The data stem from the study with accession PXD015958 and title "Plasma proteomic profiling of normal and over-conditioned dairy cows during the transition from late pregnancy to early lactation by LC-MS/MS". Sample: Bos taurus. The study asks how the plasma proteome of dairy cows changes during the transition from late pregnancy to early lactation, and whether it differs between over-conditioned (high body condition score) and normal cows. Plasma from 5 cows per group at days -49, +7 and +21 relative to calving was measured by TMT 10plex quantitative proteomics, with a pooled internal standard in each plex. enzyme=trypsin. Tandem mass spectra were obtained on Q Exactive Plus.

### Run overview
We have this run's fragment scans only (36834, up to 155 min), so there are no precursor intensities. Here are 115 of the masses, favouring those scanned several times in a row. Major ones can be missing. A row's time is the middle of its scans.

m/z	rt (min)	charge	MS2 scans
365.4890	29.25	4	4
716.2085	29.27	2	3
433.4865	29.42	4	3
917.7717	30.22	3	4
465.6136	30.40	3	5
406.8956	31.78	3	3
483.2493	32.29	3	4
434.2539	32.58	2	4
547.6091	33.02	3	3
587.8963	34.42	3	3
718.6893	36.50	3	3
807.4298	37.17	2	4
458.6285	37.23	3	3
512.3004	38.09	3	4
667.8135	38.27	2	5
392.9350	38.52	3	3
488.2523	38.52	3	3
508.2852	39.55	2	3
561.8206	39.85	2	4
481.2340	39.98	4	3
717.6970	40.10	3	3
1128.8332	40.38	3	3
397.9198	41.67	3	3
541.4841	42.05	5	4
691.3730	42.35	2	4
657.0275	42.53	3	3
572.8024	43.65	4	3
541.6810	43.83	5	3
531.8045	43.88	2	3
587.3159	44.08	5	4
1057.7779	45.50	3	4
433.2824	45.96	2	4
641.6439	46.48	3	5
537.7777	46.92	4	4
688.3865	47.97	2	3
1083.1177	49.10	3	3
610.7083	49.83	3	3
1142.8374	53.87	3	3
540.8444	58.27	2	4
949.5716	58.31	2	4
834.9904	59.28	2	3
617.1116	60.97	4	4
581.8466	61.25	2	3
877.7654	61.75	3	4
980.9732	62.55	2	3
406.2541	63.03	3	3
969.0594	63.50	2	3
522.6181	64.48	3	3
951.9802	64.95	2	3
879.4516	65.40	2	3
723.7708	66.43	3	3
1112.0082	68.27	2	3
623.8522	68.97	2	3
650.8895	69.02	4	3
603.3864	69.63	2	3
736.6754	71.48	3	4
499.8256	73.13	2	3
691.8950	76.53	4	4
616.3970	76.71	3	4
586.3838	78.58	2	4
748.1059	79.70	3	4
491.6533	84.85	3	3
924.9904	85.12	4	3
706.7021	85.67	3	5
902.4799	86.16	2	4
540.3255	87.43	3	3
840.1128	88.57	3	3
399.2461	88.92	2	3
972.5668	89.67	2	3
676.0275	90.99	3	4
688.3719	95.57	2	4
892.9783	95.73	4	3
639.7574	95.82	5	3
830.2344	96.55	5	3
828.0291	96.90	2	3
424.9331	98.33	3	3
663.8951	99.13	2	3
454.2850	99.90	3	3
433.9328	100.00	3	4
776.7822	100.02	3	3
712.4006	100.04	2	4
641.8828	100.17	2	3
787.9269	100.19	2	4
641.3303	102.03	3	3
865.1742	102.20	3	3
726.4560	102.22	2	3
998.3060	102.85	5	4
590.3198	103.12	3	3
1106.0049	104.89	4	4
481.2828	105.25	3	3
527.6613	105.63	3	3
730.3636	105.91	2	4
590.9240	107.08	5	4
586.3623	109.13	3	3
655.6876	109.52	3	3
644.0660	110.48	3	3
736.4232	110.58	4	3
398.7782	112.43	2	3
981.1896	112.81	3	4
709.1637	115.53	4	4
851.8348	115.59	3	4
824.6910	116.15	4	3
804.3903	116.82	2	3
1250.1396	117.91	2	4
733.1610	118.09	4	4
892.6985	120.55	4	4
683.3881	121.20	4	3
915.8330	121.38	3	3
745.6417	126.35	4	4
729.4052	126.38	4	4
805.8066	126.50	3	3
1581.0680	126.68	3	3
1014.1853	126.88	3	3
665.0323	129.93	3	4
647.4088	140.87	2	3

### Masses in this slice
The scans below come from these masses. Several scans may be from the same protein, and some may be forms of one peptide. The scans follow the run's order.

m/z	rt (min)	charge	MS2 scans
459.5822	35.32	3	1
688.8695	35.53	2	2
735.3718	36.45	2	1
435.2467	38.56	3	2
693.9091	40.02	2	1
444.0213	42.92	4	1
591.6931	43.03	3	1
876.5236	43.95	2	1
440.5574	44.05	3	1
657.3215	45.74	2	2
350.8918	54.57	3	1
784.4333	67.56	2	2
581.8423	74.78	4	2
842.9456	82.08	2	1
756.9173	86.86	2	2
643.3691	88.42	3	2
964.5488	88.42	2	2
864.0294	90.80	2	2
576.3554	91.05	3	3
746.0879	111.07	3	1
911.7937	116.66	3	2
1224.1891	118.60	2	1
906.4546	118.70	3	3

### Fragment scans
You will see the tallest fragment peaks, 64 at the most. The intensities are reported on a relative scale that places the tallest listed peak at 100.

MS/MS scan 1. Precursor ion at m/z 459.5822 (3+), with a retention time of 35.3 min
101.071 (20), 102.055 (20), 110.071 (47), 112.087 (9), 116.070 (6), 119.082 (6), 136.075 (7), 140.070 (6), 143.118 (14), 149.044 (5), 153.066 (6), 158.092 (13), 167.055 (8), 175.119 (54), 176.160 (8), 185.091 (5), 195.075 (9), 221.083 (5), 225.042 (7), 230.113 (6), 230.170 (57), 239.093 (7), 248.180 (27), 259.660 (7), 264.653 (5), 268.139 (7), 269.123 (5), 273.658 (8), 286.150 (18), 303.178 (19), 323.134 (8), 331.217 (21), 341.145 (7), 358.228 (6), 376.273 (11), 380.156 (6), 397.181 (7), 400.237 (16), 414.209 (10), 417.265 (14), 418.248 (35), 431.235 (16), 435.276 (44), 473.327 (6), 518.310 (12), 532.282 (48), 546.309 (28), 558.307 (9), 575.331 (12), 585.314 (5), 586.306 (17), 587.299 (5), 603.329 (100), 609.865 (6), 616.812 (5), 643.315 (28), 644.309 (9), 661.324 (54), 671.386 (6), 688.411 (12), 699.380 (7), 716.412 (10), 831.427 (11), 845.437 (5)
Fragment annotation: 101.071: imm Q; 102.055: imm E; 112.087: imm R-NH3; 158.092: y1-NH3; 175.119: y1; 230.113: int. TQ; 230.170: whole tag; 286.150: y2-NH3; 303.178: y2; 331.217: b1; 400.237: b2-H2O; 414.209: y3-NH3; 418.248: b2; 431.235: y3; 518.310: a3; 532.282: y4; 546.309: b3; 575.331: a4; 585.314: b4-H2O; 586.306: b4-NH3; 603.329: b4; 643.315: y5-H2O; 661.324: y5; 699.380: b5-NH3; 716.412: b5; 831.427: y7
Potential peptides:
#1 (tmt)-TSQGLETQQR - 99%

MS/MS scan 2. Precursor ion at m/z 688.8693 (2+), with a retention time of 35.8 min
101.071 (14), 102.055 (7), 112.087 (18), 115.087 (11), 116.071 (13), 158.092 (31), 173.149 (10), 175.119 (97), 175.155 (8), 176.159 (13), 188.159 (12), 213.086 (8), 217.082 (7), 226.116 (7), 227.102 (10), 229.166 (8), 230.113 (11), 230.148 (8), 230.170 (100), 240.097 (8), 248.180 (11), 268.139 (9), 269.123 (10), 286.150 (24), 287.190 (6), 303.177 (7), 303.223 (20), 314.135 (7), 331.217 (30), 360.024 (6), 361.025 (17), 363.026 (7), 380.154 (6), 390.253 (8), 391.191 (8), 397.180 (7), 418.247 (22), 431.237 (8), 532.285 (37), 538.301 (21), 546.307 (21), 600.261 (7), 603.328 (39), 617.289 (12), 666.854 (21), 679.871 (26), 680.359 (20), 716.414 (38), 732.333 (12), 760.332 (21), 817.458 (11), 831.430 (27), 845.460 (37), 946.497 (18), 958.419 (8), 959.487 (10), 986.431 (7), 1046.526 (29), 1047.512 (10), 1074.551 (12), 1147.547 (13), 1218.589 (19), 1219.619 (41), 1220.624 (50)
The same neutral mass as scan 1, in a different charge state and at about the same time. Recurring here: scan 1's b3, b4, b5, y1, y2, y3, y4 and y7.
Fragment annotation: 101.071: imm Q; 102.055: imm E; 112.087: imm R-NH3; 158.092: y1-NH3; 175.119: y1; 230.113: int. TQ; 230.170: whole tag; 286.150: y2-NH3; 303.177: y2; 303.223: a1; 331.217: b1; 390.253: a2; 418.247: b2; 431.237: y3; 532.285: y4; 546.307: b3; 603.328: b4; 679.871: precursor-H2O²⁺; 680.359: precursor-NH3²⁺; 716.414: b5; 817.458: a6; 831.430: y7; 845.460: b6; 946.497: b7; 959.487: y8; 1046.526: y9; 1074.551: b8
Potential peptides:
#1 (tmt)-TSQGLETQQR - 99%

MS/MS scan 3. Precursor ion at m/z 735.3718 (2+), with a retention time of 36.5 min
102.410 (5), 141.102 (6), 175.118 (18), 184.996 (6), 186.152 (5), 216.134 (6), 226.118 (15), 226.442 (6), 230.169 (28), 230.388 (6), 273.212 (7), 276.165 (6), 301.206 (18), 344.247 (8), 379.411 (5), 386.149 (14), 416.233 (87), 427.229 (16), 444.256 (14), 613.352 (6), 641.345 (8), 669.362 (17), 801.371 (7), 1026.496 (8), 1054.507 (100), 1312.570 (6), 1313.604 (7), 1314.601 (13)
Fragment annotation: 175.118: y1; 226.118: int. PQ; 230.169: whole tag; 273.212: a1; 276.165: y2; 301.206: b1; 386.149: int. PQC(cam); 416.233: b2; 427.229: y4-NH3; 444.256: y4; 613.352: a4; 641.345: b4; 669.362: y6; 801.371: b5; 1026.496: b7; 1054.507: y9
Potential peptides:
#1 (tmt)-ADPQC(cam)PQPATR - 99%

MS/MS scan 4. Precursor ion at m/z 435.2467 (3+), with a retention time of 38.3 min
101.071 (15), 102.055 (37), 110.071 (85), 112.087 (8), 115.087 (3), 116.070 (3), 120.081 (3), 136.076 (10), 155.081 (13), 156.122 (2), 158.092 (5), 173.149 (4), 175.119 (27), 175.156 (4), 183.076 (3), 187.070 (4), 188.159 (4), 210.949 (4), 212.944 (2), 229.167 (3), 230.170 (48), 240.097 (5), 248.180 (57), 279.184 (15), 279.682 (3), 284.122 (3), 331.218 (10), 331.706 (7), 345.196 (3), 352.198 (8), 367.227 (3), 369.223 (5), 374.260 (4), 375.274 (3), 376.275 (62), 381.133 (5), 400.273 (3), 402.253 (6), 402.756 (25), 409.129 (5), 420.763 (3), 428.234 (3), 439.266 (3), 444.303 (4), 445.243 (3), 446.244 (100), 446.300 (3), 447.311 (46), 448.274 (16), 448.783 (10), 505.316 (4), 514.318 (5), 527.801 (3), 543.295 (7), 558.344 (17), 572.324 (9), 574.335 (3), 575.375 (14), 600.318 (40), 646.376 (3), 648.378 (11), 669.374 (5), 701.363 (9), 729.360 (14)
Fragment annotation: 101.071: imm Q; 102.055: imm E; 230.170: whole tag; 284.122: int. PGE; 331.218: b1; 376.275: y1; 428.234: b2-H2O; 446.244: b2; 447.311: y2; 543.295: b3; 558.344: y3-NH3; 572.324: a4; 575.375: y3; 600.318: b4; 701.363: a5; 729.360: b5
Potential peptides:
#1 (tmt)-TDPGEQAK(tmt) - 99%

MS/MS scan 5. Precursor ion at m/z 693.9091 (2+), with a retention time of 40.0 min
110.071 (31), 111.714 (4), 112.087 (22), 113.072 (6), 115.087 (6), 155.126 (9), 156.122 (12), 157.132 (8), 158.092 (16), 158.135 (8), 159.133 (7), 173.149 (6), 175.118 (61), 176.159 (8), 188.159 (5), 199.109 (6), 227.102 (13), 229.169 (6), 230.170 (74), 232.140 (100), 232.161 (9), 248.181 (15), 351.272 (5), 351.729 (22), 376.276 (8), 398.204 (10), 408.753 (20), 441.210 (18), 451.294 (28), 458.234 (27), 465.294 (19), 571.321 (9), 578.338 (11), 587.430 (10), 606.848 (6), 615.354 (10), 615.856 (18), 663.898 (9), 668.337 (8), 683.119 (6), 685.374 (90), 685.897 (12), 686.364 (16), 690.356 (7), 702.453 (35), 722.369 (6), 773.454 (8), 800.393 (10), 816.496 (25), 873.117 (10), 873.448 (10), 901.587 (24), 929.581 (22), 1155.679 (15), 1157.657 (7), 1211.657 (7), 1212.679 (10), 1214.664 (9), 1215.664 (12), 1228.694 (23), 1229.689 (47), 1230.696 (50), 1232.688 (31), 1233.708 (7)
Fragment annotation: 112.087: imm R-NH3; 158.092: y1-NH3; 175.118: y1; 199.109: int. PE-CO; 227.102: int. PE; 230.170: whole tag; 232.140: y2; 441.210: y4-NH3; 458.234: y4; 465.294: b4²⁺; 571.321: y5; 578.338: b6²⁺; 587.430: b1; 606.848: b7²⁺; 668.337: y6-NH3; 685.374: y6; 702.453: b2; 800.393: y7; 816.496: b3; 901.587: a4; 929.581: b4; 1155.679: b6; 1212.679: b7
Potential peptides:
#1 (tmt)-K(tmt)DNIPEGR - 99%

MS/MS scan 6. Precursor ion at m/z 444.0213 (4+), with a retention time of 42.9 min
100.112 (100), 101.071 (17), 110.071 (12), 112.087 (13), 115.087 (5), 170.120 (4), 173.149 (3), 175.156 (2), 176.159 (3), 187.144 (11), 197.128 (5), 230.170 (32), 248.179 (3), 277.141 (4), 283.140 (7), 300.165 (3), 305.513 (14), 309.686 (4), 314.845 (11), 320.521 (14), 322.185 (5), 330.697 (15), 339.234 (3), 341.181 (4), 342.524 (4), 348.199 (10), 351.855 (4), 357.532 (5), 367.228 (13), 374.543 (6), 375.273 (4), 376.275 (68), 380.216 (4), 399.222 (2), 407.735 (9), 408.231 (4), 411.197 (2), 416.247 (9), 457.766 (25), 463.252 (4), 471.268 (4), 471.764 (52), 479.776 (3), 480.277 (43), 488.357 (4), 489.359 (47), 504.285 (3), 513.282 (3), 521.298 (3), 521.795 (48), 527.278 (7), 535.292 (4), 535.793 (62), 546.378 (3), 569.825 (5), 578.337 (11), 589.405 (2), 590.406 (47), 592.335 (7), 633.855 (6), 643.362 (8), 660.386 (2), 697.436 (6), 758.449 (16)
Fragment annotation: 101.071: imm Q; 110.071: imm H; 112.087: imm R-NH3; 230.170: whole tag; 283.140: int. PGQ; 314.845: b6³⁺; 322.185: b3-NH3²⁺; 330.697: b3²⁺; 339.234: a1; 357.532: b7³⁺; 367.228: b1; 376.275: y1; 399.222: b5-NH3²⁺; 407.735: b5²⁺; 411.197: int. PGQQ; 463.252: b6-NH3²⁺; 471.764: b6²⁺; 489.359: y2; 504.285: b2; 527.278: b7-NH3²⁺; 535.793: b7²⁺; 590.406: y3; 592.335: b8²⁺; 633.855: b9-H2O²⁺; 643.362: b3-NH3; 660.386: b3
Potential peptides:
#1 (tmt)-HHRPGQQITLK(tmt) - 99%

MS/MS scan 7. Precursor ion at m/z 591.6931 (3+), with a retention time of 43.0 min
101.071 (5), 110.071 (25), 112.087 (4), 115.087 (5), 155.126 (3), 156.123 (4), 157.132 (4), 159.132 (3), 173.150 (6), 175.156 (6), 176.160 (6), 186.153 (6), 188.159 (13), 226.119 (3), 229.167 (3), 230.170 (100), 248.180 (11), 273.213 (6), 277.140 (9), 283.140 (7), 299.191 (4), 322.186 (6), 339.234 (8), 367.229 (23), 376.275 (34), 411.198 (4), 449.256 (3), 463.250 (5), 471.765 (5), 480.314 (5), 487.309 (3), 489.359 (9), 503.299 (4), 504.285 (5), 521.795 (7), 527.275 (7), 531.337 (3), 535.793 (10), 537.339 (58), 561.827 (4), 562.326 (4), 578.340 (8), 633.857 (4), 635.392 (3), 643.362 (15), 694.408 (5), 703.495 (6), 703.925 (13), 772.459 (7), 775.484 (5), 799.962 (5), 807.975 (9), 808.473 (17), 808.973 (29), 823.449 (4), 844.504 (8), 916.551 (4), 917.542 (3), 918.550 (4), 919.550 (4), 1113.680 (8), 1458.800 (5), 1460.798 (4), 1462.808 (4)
Same neutral mass as scan 6, at another charge and at about the same time. The peaks in common include scan 6's b1, b2, b6²⁺, b7²⁺, y1 and y2.
Fragment annotation: 101.071: imm Q; 110.071: imm H; 112.087: imm R-NH3; 230.170: whole tag; 283.140: int. PGQ; 322.186: b3-NH3²⁺; 339.234: a1; 367.229: b1; 376.275: y1; 411.198: int. PGQQ; 463.250: b6-NH3²⁺; 471.765: b6²⁺; 489.359: y2; 504.285: b2; 527.275: b7-NH3²⁺; 535.793: b7²⁺; 633.857: b9-H2O²⁺; 635.392: y9²⁺; 643.362: b3-NH3; 703.495: y4; 703.925: y10²⁺; 1113.680: y8
Potential peptides:
#1 (tmt)-HHRPGQQITLK(tmt) - 99%

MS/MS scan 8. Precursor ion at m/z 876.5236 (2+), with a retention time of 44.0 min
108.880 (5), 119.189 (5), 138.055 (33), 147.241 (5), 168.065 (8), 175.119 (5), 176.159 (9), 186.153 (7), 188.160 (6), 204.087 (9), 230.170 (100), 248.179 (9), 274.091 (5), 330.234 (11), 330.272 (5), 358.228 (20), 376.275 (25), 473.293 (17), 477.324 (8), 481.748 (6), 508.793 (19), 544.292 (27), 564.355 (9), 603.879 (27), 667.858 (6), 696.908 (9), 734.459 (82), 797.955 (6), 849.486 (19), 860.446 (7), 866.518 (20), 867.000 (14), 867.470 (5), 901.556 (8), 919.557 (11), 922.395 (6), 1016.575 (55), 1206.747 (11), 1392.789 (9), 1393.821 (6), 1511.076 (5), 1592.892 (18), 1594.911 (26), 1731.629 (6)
Fragment annotation: 230.170: whole tag; 330.234: a1; 358.228: b1; 376.275: y1; 473.293: int. DK(tmt); 477.324: y2; 508.793: b5²⁺; 544.292: b3; 564.355: y3; 603.879: y7²⁺; 696.908: y9²⁺; 734.459: y5; 849.486: y6; 866.518: precursor-H2O²⁺; 867.000: precursor-NH3²⁺; 901.556: b4; 1016.575: b5; 1206.747: y7
Potential peptides:
#1 (tmt)-QADK(tmt)N(deam)GISTK(tmt) as its M+2 isotope - 90%

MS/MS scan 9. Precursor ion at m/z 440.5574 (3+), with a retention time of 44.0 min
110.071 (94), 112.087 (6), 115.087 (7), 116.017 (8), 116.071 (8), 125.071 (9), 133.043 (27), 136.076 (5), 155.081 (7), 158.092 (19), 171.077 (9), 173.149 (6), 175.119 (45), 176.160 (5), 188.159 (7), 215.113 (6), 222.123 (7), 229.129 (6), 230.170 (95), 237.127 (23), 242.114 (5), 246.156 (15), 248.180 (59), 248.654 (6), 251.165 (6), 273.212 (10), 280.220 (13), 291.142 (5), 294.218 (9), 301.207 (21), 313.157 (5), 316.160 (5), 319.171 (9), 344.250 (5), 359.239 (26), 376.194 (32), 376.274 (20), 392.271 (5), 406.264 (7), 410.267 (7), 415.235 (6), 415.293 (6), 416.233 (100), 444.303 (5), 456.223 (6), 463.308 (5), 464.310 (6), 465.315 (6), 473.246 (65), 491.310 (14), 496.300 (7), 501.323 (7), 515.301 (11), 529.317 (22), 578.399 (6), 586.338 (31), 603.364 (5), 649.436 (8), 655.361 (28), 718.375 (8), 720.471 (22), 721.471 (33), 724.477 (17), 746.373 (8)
Fragment annotation: 112.087: imm R-NH3; 133.043: imm C(cam); 158.092: y1-NH3; 175.119: y1; 215.113: y2-NH3; 230.170: whole tag; 237.127: y5²⁺; 242.114: int. PGS; 273.212: a1; 301.207: b1; 319.171: y3; 376.194: y4; 416.233: b2; 456.223: y5-NH3; 473.246: y5; 501.323: a3; 529.317: b3; 586.338: b4; 718.375: a5; 746.373: b5
Potential peptides:
#1 (tmt)-ADIGC(cam)TPGSGR - 99%

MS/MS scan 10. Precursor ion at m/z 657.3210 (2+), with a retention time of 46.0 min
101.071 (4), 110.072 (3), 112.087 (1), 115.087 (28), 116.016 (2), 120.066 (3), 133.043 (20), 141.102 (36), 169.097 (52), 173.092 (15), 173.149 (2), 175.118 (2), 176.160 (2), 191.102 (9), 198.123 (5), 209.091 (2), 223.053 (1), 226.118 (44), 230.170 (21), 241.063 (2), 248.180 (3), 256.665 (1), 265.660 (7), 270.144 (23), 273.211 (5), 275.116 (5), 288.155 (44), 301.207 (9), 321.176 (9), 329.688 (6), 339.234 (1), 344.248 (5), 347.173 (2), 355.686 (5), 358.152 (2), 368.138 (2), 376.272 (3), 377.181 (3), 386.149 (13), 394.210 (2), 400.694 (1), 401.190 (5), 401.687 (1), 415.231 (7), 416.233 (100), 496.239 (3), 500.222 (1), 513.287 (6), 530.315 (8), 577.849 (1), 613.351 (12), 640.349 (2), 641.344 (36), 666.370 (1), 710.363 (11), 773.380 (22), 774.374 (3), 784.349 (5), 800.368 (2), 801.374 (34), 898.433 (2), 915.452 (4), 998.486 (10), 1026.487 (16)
Against scan 3, this peptide measures about 156.10 Da lighter. The peaks in common include scan 3's b1, b2, b4, b5 and b7. Moved by the same mass: scan 3's y2 to 120.066 (y1 here), y4 to 288.155 (y3 here).
Fragment annotation: 101.071: imm Q; 120.066: y1; 133.043: imm C(cam); 141.102: int. PA-CO; 169.097: int. PA; 173.092: y2-H2O; 191.102: y2; 198.123: int. PQ-CO; 226.118: int. PQ; 230.170: whole tag; 270.144: y3-H2O; 273.211: a1; 288.155: y3; 301.207: b1; 386.149: int. PQC(cam); 394.210: int. PQPA; 416.233: b2; 496.239: y5-NH3; 513.287: b3; 613.351: a4; 641.344: b4; 773.380: a5; 784.349: b5-NH3; 801.374: b5; 898.433: b6; 998.486: a7; 1026.487: b7
Potential peptides:
#1 (tmt)-ADPQC(cam)PQPAT - 99%

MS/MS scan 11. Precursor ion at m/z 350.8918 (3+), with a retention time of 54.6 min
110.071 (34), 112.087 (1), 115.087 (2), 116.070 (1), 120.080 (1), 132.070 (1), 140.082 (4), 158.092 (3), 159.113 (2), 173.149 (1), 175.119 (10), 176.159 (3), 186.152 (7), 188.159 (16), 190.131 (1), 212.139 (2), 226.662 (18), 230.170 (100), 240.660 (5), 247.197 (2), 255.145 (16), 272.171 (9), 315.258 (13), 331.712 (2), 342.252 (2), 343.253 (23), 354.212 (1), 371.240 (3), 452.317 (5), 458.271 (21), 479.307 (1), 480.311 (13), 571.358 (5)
Fragment annotation: 110.071: imm H; 112.087: imm R-NH3; 158.092: y1-NH3; 175.119: y1; 230.170: whole tag; 240.660: b2²⁺; 255.145: y2-NH3; 272.171: y2; 315.258: a1; 331.712: b4-H2O²⁺; 343.253: b1; 354.212: y3-NH3; 371.240: y3; 452.317: a2; 458.271: y4; 480.311: b2; 571.358: y5
Potential peptides:
#1 (tmt)-LHLSVPR - 99%

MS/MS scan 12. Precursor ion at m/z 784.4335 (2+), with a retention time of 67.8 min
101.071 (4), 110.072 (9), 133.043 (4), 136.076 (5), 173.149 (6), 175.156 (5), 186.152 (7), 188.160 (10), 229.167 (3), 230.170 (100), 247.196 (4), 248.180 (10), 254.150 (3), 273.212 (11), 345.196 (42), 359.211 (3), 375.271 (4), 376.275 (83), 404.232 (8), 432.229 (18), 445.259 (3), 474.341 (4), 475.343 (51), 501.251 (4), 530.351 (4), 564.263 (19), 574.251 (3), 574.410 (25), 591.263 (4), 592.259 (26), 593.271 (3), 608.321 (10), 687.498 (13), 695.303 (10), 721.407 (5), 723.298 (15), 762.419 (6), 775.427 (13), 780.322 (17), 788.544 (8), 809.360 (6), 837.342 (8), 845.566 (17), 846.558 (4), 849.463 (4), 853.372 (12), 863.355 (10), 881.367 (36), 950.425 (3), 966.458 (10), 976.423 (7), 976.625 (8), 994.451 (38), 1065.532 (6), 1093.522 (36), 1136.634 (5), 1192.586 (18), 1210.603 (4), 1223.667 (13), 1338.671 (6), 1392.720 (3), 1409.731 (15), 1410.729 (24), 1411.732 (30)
Fragment annotation: 133.043: imm C(cam); 230.170: whole tag; 345.196: b1; 376.275: y1; 404.232: a2; 432.229: b2; 475.343: y2; 564.263: a3; 574.251: b3-H2O; 574.410: y3; 592.259: b3; 687.498: y4; 695.303: a4; 723.298: b4; 775.427: precursor-H2O²⁺; 780.322: b5; 788.544: y5; 845.566: y6; 853.372: a6; 863.355: b6-H2O; 881.367: b6; 966.458: a7; 994.451: b7; 1093.522: b8; 1136.634: y8; 1192.586: b9; 1223.667: y9
Potential peptides:
#1 (tmt)-DSC(cam)MGTLVVK(tmt) - 99%

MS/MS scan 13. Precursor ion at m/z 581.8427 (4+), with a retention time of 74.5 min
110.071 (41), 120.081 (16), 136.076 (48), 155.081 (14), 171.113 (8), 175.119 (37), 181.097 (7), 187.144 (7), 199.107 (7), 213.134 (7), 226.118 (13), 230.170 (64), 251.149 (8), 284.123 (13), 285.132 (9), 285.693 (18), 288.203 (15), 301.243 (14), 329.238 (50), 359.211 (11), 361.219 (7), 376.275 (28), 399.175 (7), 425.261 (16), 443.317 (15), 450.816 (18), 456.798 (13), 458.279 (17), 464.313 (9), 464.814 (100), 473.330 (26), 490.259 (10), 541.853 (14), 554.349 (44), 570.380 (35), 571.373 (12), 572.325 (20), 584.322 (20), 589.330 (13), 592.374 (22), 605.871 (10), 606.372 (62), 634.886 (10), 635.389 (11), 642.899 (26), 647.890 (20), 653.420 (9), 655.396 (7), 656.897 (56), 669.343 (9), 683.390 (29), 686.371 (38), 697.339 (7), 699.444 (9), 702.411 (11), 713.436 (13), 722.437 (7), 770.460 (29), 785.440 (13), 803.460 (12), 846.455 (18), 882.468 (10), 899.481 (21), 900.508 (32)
Fragment annotation: 110.071: imm H; 120.081: imm F; 155.081: int. PG; 175.119: y1; 213.134: y3²⁺; 230.170: whole tag; 251.149: int. HL; 284.123: int. PGE; 285.132: int. FH; 288.203: y2; 301.243: a1; 329.238: b1; 399.175: int. NFH; 425.261: y3; 458.279: b2; 464.814: b4²⁺; 541.853: b6²⁺; 572.325: y4; 606.372: b7²⁺; 647.890: b8-H2O²⁺; 656.897: b8²⁺; 669.343: y5-NH3; 686.371: y5; 713.436: b9²⁺; 770.460: b10²⁺; 785.440: y6; 899.481: y7
Potential peptides:
#1 (tmt)-VELK(tmt)PGETLNVNFHLR - 99%
Apparently also in the isolation window: (tmt)-VPQVSTPTLVEVSR [z=3] - 361.219: y3; 490.259: y4; 554.349: b3; 589.330: y5; 653.420: b4; 702.411: y6; 803.460: y7; 900.508: y8

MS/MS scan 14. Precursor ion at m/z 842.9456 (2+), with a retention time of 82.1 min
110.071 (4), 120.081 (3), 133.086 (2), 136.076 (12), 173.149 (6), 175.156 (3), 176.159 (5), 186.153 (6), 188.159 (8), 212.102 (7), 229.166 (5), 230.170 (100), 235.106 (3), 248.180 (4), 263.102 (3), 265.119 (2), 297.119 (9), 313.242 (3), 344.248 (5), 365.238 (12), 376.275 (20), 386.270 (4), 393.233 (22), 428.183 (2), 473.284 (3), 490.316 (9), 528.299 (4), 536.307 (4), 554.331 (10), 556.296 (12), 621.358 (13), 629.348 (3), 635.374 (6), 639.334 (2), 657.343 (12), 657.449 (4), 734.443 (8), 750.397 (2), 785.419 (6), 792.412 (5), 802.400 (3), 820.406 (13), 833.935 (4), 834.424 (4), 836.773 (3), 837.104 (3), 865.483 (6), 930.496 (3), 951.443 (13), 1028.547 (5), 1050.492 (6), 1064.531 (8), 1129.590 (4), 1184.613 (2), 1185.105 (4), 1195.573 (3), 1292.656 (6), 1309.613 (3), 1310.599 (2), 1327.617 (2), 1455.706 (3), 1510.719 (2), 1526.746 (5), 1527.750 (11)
Fragment annotation: 136.076: imm Y; 230.170: whole tag; 265.119: int. YT; 365.238: a1; 376.275: y1; 393.233: b1; 428.183: int. YTY; 490.316: y2; 528.299: a2; 556.296: b2; 621.358: y3; 629.348: a3; 639.334: b3-H2O; 657.343: b3; 734.443: y4; 792.412: a4; 802.400: b4-H2O; 820.406: b4; 833.935: precursor-H2O²⁺; 834.424: precursor-NH3²⁺; 865.483: y5; 951.443: b5; 1028.547: y6; 1064.531: b6; 1129.590: y7; 1195.573: b7; 1292.656: y8; 1309.613: b8
Potential peptides:
#1 (tmt)-YYTYMIMNK(tmt) - 99%

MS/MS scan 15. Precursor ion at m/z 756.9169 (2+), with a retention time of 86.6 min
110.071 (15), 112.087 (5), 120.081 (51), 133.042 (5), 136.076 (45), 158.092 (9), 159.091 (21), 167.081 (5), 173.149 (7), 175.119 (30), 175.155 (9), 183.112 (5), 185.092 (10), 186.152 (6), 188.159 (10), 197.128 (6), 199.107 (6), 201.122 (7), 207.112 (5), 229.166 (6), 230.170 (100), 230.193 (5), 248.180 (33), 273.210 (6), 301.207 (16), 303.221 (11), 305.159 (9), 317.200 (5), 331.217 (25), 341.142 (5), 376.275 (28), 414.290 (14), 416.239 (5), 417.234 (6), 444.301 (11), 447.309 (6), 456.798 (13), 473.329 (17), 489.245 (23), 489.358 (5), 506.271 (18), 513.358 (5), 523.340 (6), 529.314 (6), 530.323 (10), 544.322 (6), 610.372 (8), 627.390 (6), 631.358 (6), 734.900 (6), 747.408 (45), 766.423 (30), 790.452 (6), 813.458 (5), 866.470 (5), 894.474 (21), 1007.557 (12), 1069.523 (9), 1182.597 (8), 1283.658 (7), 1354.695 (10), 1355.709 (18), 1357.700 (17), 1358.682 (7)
Fragment annotation: 112.087: imm R-NH3; 120.081: imm F; 158.092: y1-NH3; 175.119: y1; 230.170: whole tag; 303.221: a1; 305.159: y2-NH3; 331.217: b1; 444.301: b2; 489.245: y4-NH3; 506.271: y4; 747.408: b5; 766.423: y6; 894.474: b6; 1007.557: b7; 1069.523: y9
Potential peptides:
#1 (tmt)-TITSDFIPSFR - 99%

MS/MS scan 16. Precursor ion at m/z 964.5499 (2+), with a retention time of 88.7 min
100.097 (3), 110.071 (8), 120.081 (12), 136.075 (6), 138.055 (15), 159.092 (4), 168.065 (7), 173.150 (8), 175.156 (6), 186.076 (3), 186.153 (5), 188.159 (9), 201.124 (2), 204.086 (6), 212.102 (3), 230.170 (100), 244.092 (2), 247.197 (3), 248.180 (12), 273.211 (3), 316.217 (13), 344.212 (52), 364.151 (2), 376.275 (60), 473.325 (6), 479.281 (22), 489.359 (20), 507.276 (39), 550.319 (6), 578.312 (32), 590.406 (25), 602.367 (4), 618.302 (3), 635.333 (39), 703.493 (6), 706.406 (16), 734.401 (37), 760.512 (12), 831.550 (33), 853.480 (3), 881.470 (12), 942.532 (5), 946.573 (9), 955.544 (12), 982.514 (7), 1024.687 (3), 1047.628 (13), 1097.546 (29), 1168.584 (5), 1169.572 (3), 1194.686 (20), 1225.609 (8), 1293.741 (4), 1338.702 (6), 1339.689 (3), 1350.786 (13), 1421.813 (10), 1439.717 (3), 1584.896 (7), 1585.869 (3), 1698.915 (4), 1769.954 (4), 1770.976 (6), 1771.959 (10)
Fragment annotation: 120.081: imm F; 136.075: imm Y; 230.170: whole tag; 244.092: int. DAG; 316.217: a1; 344.212: b1; 364.151: int. FTD; 376.275: y1; 479.281: a2; 489.359: y2; 507.276: b2; 550.319: a3; 578.312: b3; 590.406: y3; 618.302: b4-NH3; 635.333: b4; 703.493: y4; 706.406: a5; 734.401: b5; 760.512: y5; 831.550: y6; 853.480: a6; 881.470: b6; 946.573: y7; 955.544: precursor-H2O²⁺; 982.514: b7; 1047.628: y8; 1097.546: b8; 1168.584: b9; 1194.686: y9; 1225.609: b10; 1338.702: b11; 1350.786: y11; 1421.813: y12; 1439.717: b12; 1584.896: y13
Potential peptides:
#1 (tmt)-NYAGVFTDAGLTLK(tmt) - 99%

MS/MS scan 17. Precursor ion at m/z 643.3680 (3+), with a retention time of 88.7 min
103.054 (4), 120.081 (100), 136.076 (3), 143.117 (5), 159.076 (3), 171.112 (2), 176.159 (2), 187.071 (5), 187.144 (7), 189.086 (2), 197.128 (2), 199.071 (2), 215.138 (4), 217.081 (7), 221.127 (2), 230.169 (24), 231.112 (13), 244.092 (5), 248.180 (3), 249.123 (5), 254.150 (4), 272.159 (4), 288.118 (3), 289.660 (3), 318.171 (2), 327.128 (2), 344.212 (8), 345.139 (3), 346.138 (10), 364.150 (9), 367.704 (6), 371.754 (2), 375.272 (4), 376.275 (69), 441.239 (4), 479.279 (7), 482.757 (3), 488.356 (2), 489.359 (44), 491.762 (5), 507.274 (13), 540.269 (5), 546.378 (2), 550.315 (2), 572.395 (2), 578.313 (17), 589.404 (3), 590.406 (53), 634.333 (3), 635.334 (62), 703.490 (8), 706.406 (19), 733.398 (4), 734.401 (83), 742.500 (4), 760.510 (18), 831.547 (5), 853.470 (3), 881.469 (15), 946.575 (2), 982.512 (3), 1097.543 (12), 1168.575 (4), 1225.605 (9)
Same neutral mass as scan 16, at another charge and at about the same time. Recurring here: that scan's b10, y1, y2, y3, y4, y5, y6 and y7.
Fragment annotation: 120.081: imm F; 136.076: imm Y; 143.117: int. GL-CO; 159.076: int. DA-CO; 171.112: int. GL; 187.071: int. DA; 187.144: int. LT-CO; 189.086: int. TD-CO; 197.128: int. LT-H2O; 199.071: int. TD-H2O; 215.138: int. LT; 217.081: int. TD; 221.127: int. FT-CO; 230.169: whole tag; 231.112: int. FT-H2O; 244.092: int. DAG; 249.123: int. FT; 254.150: int. GLT-H2O; 272.159: int. GLT; 288.118: int. TDA; 344.212: b1; 345.139: int. TDAG; 346.138: int. FTD-H2O; 364.150: int. FTD; 371.754: y5-H2O²⁺; 376.275: y1; 479.279: a2; 489.359: y2; 507.274: b2; 550.315: a3; 572.395: y3-H2O; 578.313: b3; 590.406: y3; 635.334: b4; 703.490: y4; 706.406: a5; 734.401: b5; 742.500: y5-H2O; 760.510: y5; 831.547: y6; 853.470: a6; 881.469: b6; 946.575: y7; 982.512: b7; 1097.543: b8; 1168.575: b9; 1225.605: b10
Potential peptides:
#1 (tmt)-NYAGVFTDAGLTLK(tmt) - 99%

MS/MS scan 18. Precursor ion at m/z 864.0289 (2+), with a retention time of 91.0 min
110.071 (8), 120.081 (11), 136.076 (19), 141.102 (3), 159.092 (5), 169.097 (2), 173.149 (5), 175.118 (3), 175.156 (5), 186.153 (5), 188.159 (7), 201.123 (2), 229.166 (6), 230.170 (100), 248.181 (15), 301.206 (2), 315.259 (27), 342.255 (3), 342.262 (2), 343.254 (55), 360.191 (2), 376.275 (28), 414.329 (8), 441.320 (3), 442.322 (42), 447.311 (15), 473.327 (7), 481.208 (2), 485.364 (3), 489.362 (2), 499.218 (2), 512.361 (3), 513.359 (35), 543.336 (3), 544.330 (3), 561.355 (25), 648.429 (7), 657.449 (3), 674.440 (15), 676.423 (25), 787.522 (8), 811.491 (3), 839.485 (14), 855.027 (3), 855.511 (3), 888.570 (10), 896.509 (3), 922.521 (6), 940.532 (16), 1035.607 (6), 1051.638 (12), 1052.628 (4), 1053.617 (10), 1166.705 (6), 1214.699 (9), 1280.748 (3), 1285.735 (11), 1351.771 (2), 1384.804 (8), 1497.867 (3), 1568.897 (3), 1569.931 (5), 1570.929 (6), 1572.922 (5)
Fragment annotation: 136.076: imm Y; 230.170: whole tag; 315.259: a1; 343.254: b1; 376.275: y1; 414.329: a2; 442.322: b2; 447.311: y2; 485.364: a3; 499.218: int. AYYT; 513.359: b3; 544.330: y3-NH3; 561.355: y3; 648.429: a4; 674.440: y4; 676.423: b4; 787.522: y5; 811.491: a5; 839.485: b5; 855.027: precursor-H2O²⁺; 855.511: precursor-NH3²⁺; 888.570: y6; 922.521: b6-H2O; 940.532: b6; 1035.607: b7-H2O; 1051.638: y7; 1053.617: b7; 1166.705: b8; 1214.699: y8; 1280.748: b9; 1285.735: y9; 1351.771: b10; 1384.804: y10
Potential peptides:
#1 (tmt)-LVAYYTLINAK(tmt) - 99%

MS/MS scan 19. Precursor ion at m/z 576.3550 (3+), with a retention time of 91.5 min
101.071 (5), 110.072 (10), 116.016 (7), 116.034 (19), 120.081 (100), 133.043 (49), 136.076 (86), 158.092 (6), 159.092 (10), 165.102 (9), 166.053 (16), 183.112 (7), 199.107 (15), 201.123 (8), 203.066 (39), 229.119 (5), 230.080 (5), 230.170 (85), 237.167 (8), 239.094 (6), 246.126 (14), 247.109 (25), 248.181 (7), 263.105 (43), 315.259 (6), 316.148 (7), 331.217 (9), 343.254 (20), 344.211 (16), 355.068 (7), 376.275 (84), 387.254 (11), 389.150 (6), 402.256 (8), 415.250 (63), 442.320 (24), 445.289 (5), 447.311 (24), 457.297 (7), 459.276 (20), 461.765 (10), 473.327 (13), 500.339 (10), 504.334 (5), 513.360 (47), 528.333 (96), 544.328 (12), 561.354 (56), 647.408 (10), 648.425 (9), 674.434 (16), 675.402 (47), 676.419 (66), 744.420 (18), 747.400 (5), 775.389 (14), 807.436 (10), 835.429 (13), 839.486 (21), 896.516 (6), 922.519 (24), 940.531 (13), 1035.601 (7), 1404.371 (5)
Same neutral mass as scan 18, in a different charge state. The peaks in common include scan 18's b3, b4, b5, b6, y1, y2, y3 and y4.
Fragment annotation: 136.076: imm Y; 230.170: whole tag; 315.259: a1; 343.254: b1; 376.275: y1; 442.320: b2; 447.311: y2; 513.360: b3; 544.328: y3-NH3; 561.354: y3; 648.425: a4; 674.434: y4; 676.419: b4; 839.486: b5; 922.519: b6-H2O; 940.531: b6; 1035.601: b7-H2O
Potential peptides:
#1 (tmt)-LVAYYTLINAK(tmt) - 99%

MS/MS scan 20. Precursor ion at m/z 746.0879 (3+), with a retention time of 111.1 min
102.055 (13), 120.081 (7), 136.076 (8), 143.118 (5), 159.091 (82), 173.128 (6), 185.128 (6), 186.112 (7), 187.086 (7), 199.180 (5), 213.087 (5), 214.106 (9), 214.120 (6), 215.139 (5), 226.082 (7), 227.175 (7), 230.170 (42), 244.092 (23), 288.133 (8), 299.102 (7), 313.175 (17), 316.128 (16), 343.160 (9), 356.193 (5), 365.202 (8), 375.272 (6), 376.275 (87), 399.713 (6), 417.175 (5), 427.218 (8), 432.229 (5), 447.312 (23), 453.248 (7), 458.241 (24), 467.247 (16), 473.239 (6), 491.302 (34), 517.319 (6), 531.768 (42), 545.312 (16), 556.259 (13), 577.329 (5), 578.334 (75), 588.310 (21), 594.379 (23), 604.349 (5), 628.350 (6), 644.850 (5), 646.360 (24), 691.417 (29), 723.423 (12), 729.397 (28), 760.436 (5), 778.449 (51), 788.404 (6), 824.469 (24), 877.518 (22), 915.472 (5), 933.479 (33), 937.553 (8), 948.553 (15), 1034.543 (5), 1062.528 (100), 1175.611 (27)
Fragment annotation: 102.055: imm E; 159.091: imm W; 185.128: int. LA; 199.180: int. IL-CO; 215.139: int. IT; 227.175: int. IL; 230.170: whole tag; 288.133: int. TW; 316.128: int. WE; 376.275: y1; 417.175: int. TWE; 432.229: b2; 491.302: y2; 517.319: a3; 545.312: b3; 578.334: y3; 628.350: b4-H2O; 646.360: b4; 691.417: y4; 729.397: b5-H2O; 760.436: y5-H2O; 778.449: y5; 877.518: y6; 915.472: b6-H2O; 933.479: b6; 948.553: y7; 1062.528: b7; 1175.611: b8
Potential peptides:
#1 (tmt)-DSITTWEILAVSLSDK(tmt) - 99%

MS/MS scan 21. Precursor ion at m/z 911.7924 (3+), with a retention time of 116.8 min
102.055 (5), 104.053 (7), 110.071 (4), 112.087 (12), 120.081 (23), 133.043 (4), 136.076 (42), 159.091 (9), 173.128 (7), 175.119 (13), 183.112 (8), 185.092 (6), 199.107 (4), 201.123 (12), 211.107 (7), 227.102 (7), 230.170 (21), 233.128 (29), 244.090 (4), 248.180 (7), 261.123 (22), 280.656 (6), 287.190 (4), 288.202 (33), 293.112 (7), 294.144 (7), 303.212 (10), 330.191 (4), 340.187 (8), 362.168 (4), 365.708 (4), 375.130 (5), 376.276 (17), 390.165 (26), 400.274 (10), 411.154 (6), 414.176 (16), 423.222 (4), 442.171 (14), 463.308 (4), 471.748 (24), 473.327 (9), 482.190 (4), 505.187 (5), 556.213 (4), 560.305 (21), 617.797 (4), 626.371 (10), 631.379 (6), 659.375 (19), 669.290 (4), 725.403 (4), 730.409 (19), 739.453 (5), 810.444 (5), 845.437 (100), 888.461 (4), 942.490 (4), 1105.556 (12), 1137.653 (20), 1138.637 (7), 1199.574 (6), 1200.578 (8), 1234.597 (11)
Fragment annotation: 102.055: imm E; 104.053: imm M; 112.087: imm R-NH3; 120.081: imm F; 133.043: imm C(cam); 136.076: imm Y; 173.128: int. VT-CO; 175.119: y1; 183.112: int. VT-H2O; 201.123: int. VT; 230.170: whole tag; 233.128: int. PY-CO; 261.123: int. PY; 287.190: b1; 288.202: y2; 293.112: int. YE; 390.165: int. PYE; 400.274: b2; 560.305: b3; 631.379: a4; 659.375: b4; 730.409: b5; 810.444: y6; 845.437: b6; 942.490: b7; 1105.556: b8; 1200.578: y9; 1234.597: b9
Potential peptides:
#1 (tmt)-GIC(cam)VADPYEVTVM(ox)QDFFIDLR - 90%

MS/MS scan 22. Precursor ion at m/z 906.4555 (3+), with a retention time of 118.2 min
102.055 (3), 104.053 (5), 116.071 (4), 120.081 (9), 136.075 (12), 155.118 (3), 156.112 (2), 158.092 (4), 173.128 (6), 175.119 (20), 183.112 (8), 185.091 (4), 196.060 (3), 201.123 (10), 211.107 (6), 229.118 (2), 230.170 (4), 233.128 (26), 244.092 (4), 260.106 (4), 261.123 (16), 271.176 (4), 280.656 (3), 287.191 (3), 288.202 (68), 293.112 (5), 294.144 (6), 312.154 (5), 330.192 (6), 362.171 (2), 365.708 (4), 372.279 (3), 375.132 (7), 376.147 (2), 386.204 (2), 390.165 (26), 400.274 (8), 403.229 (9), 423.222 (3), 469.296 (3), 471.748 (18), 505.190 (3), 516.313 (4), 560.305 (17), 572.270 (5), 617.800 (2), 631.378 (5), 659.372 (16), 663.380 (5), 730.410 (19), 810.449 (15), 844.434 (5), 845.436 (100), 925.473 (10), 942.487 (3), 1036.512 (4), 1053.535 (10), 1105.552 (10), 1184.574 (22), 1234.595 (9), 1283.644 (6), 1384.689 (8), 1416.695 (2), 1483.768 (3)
Compared with scan 21, this peptide measures about 16.01 Da lighter. Shared peaks include that scan's b5, b6, b7, b8, b9, y1, y2 and y6. Shifted by that mass: that scan's y9 to 1184.574.
Fragment annotation: 102.055: imm E; 104.053: imm M; 120.081: imm F; 136.075: imm Y; 158.092: y1-NH3; 173.128: int. VT-CO; 175.119: y1; 183.112: int. VT-H2O; 201.123: int. VT; 211.107: int. EV-H2O; 229.118: int. EV; 230.170: whole tag; 233.128: int. PY-CO; 244.092: int. QD; 260.106: int. C(cam)V; 261.123: int. PY; 271.176: y2-NH3; 287.191: b1; 288.202: y2; 293.112: int. YE; 372.279: a2; 375.132: int. MQD; 376.147: int. DPY; 386.204: y3-NH3; 390.165: int. PYE; 400.274: b2; 403.229: y3; 505.190: int. DPYE; 516.313: y4; 560.305: b3; 631.378: a4; 659.372: b4; 663.380: y5; 730.410: b5; 810.449: y6; 845.436: b6; 925.473: y7; 942.487: b7; 1036.512: y8-NH3; 1053.535: y8; 1105.552: b8; 1184.574: y9; 1234.595: b9; 1283.644: y10; 1384.689: y11; 1416.695: b11-H2O; 1483.768: y12
Potential peptides:
#1 (tmt)-GIC(cam)VADPYEVTVMQDFFIDLR - 99%

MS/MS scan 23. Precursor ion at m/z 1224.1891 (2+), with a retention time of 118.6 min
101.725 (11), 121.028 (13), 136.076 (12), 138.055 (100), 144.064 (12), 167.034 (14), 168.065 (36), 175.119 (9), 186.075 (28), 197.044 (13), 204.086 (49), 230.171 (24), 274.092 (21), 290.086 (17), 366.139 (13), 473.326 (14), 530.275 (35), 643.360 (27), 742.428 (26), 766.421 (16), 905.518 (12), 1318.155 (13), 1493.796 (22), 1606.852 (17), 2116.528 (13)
Fragment annotation: 175.119: y1; 230.171: whole tag; 530.275: b3; 643.360: b4; 742.428: b5; 766.421: y6; 1493.796: y13
Potential peptides:
#1 (tmt)-GQDLVVLPLTITSDFIPSFR - 90%

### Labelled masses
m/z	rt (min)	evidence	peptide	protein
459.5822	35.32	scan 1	(tmt)-TSQGLETQQR	C3
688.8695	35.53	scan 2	(tmt)-TSQGLETQQR	C3
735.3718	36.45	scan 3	(tmt)-ADPQC(cam)PQPATR	C3
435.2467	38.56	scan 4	(tmt)-TDPGEQAK(tmt)	C3
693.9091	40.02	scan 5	(tmt)-K(tmt)DNIPEGR	C3
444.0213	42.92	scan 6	(tmt)-HHRPGQQITLK(tmt)	C3
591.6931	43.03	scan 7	(tmt)-HHRPGQQITLK(tmt)	C3
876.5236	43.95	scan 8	(tmt)-QADK(tmt)N(deam)GISTK(tmt) as its M+2 isotope	C3
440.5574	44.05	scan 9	(tmt)-ADIGC(cam)TPGSGR	C3
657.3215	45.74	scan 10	(tmt)-ADPQC(cam)PQPAT	C3
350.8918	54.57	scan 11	(tmt)-LHLSVPR	C3
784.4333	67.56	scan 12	(tmt)-DSC(cam)MGTLVVK(tmt)	C3
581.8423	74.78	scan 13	(tmt)-VELK(tmt)PGETLNVNFHLR	C3
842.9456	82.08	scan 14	(tmt)-YYTYMIMNK(tmt)	C3
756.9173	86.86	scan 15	(tmt)-TITSDFIPSFR	C3
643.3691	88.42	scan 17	(tmt)-NYAGVFTDAGLTLK(tmt)	C3
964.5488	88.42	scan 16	(tmt)-NYAGVFTDAGLTLK(tmt)	C3
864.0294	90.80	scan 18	(tmt)-LVAYYTLINAK(tmt)	C3
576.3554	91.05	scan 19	(tmt)-LVAYYTLINAK(tmt)	C3
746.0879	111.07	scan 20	(tmt)-DSITTWEILAVSLSDK(tmt)	C3
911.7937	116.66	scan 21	(tmt)-GIC(cam)VADPYEVTVM(ox)QDFFIDLR	C3
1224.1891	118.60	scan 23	(tmt)-GQDLVVLPLTITSDFIPSFR	C3
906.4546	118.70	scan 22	(tmt)-GIC(cam)VADPYEVTVMQDFFIDLR	C3

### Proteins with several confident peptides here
- Scans 1, 2, 3, 4, 5, 6, 7, 8, 9, 10, 11, 12, 13, 14, 15, 16, 17, 18, 19, 20, 21, 22 and 23: 18 peptides of Complement C3 (C3, Q2UVX4). These scans cover residues 426-433, 454-484, 487-495, 509-539, 555-564, 572-582, 621-666, 779-788, 796-811 and 813-833 of its 1661 residues.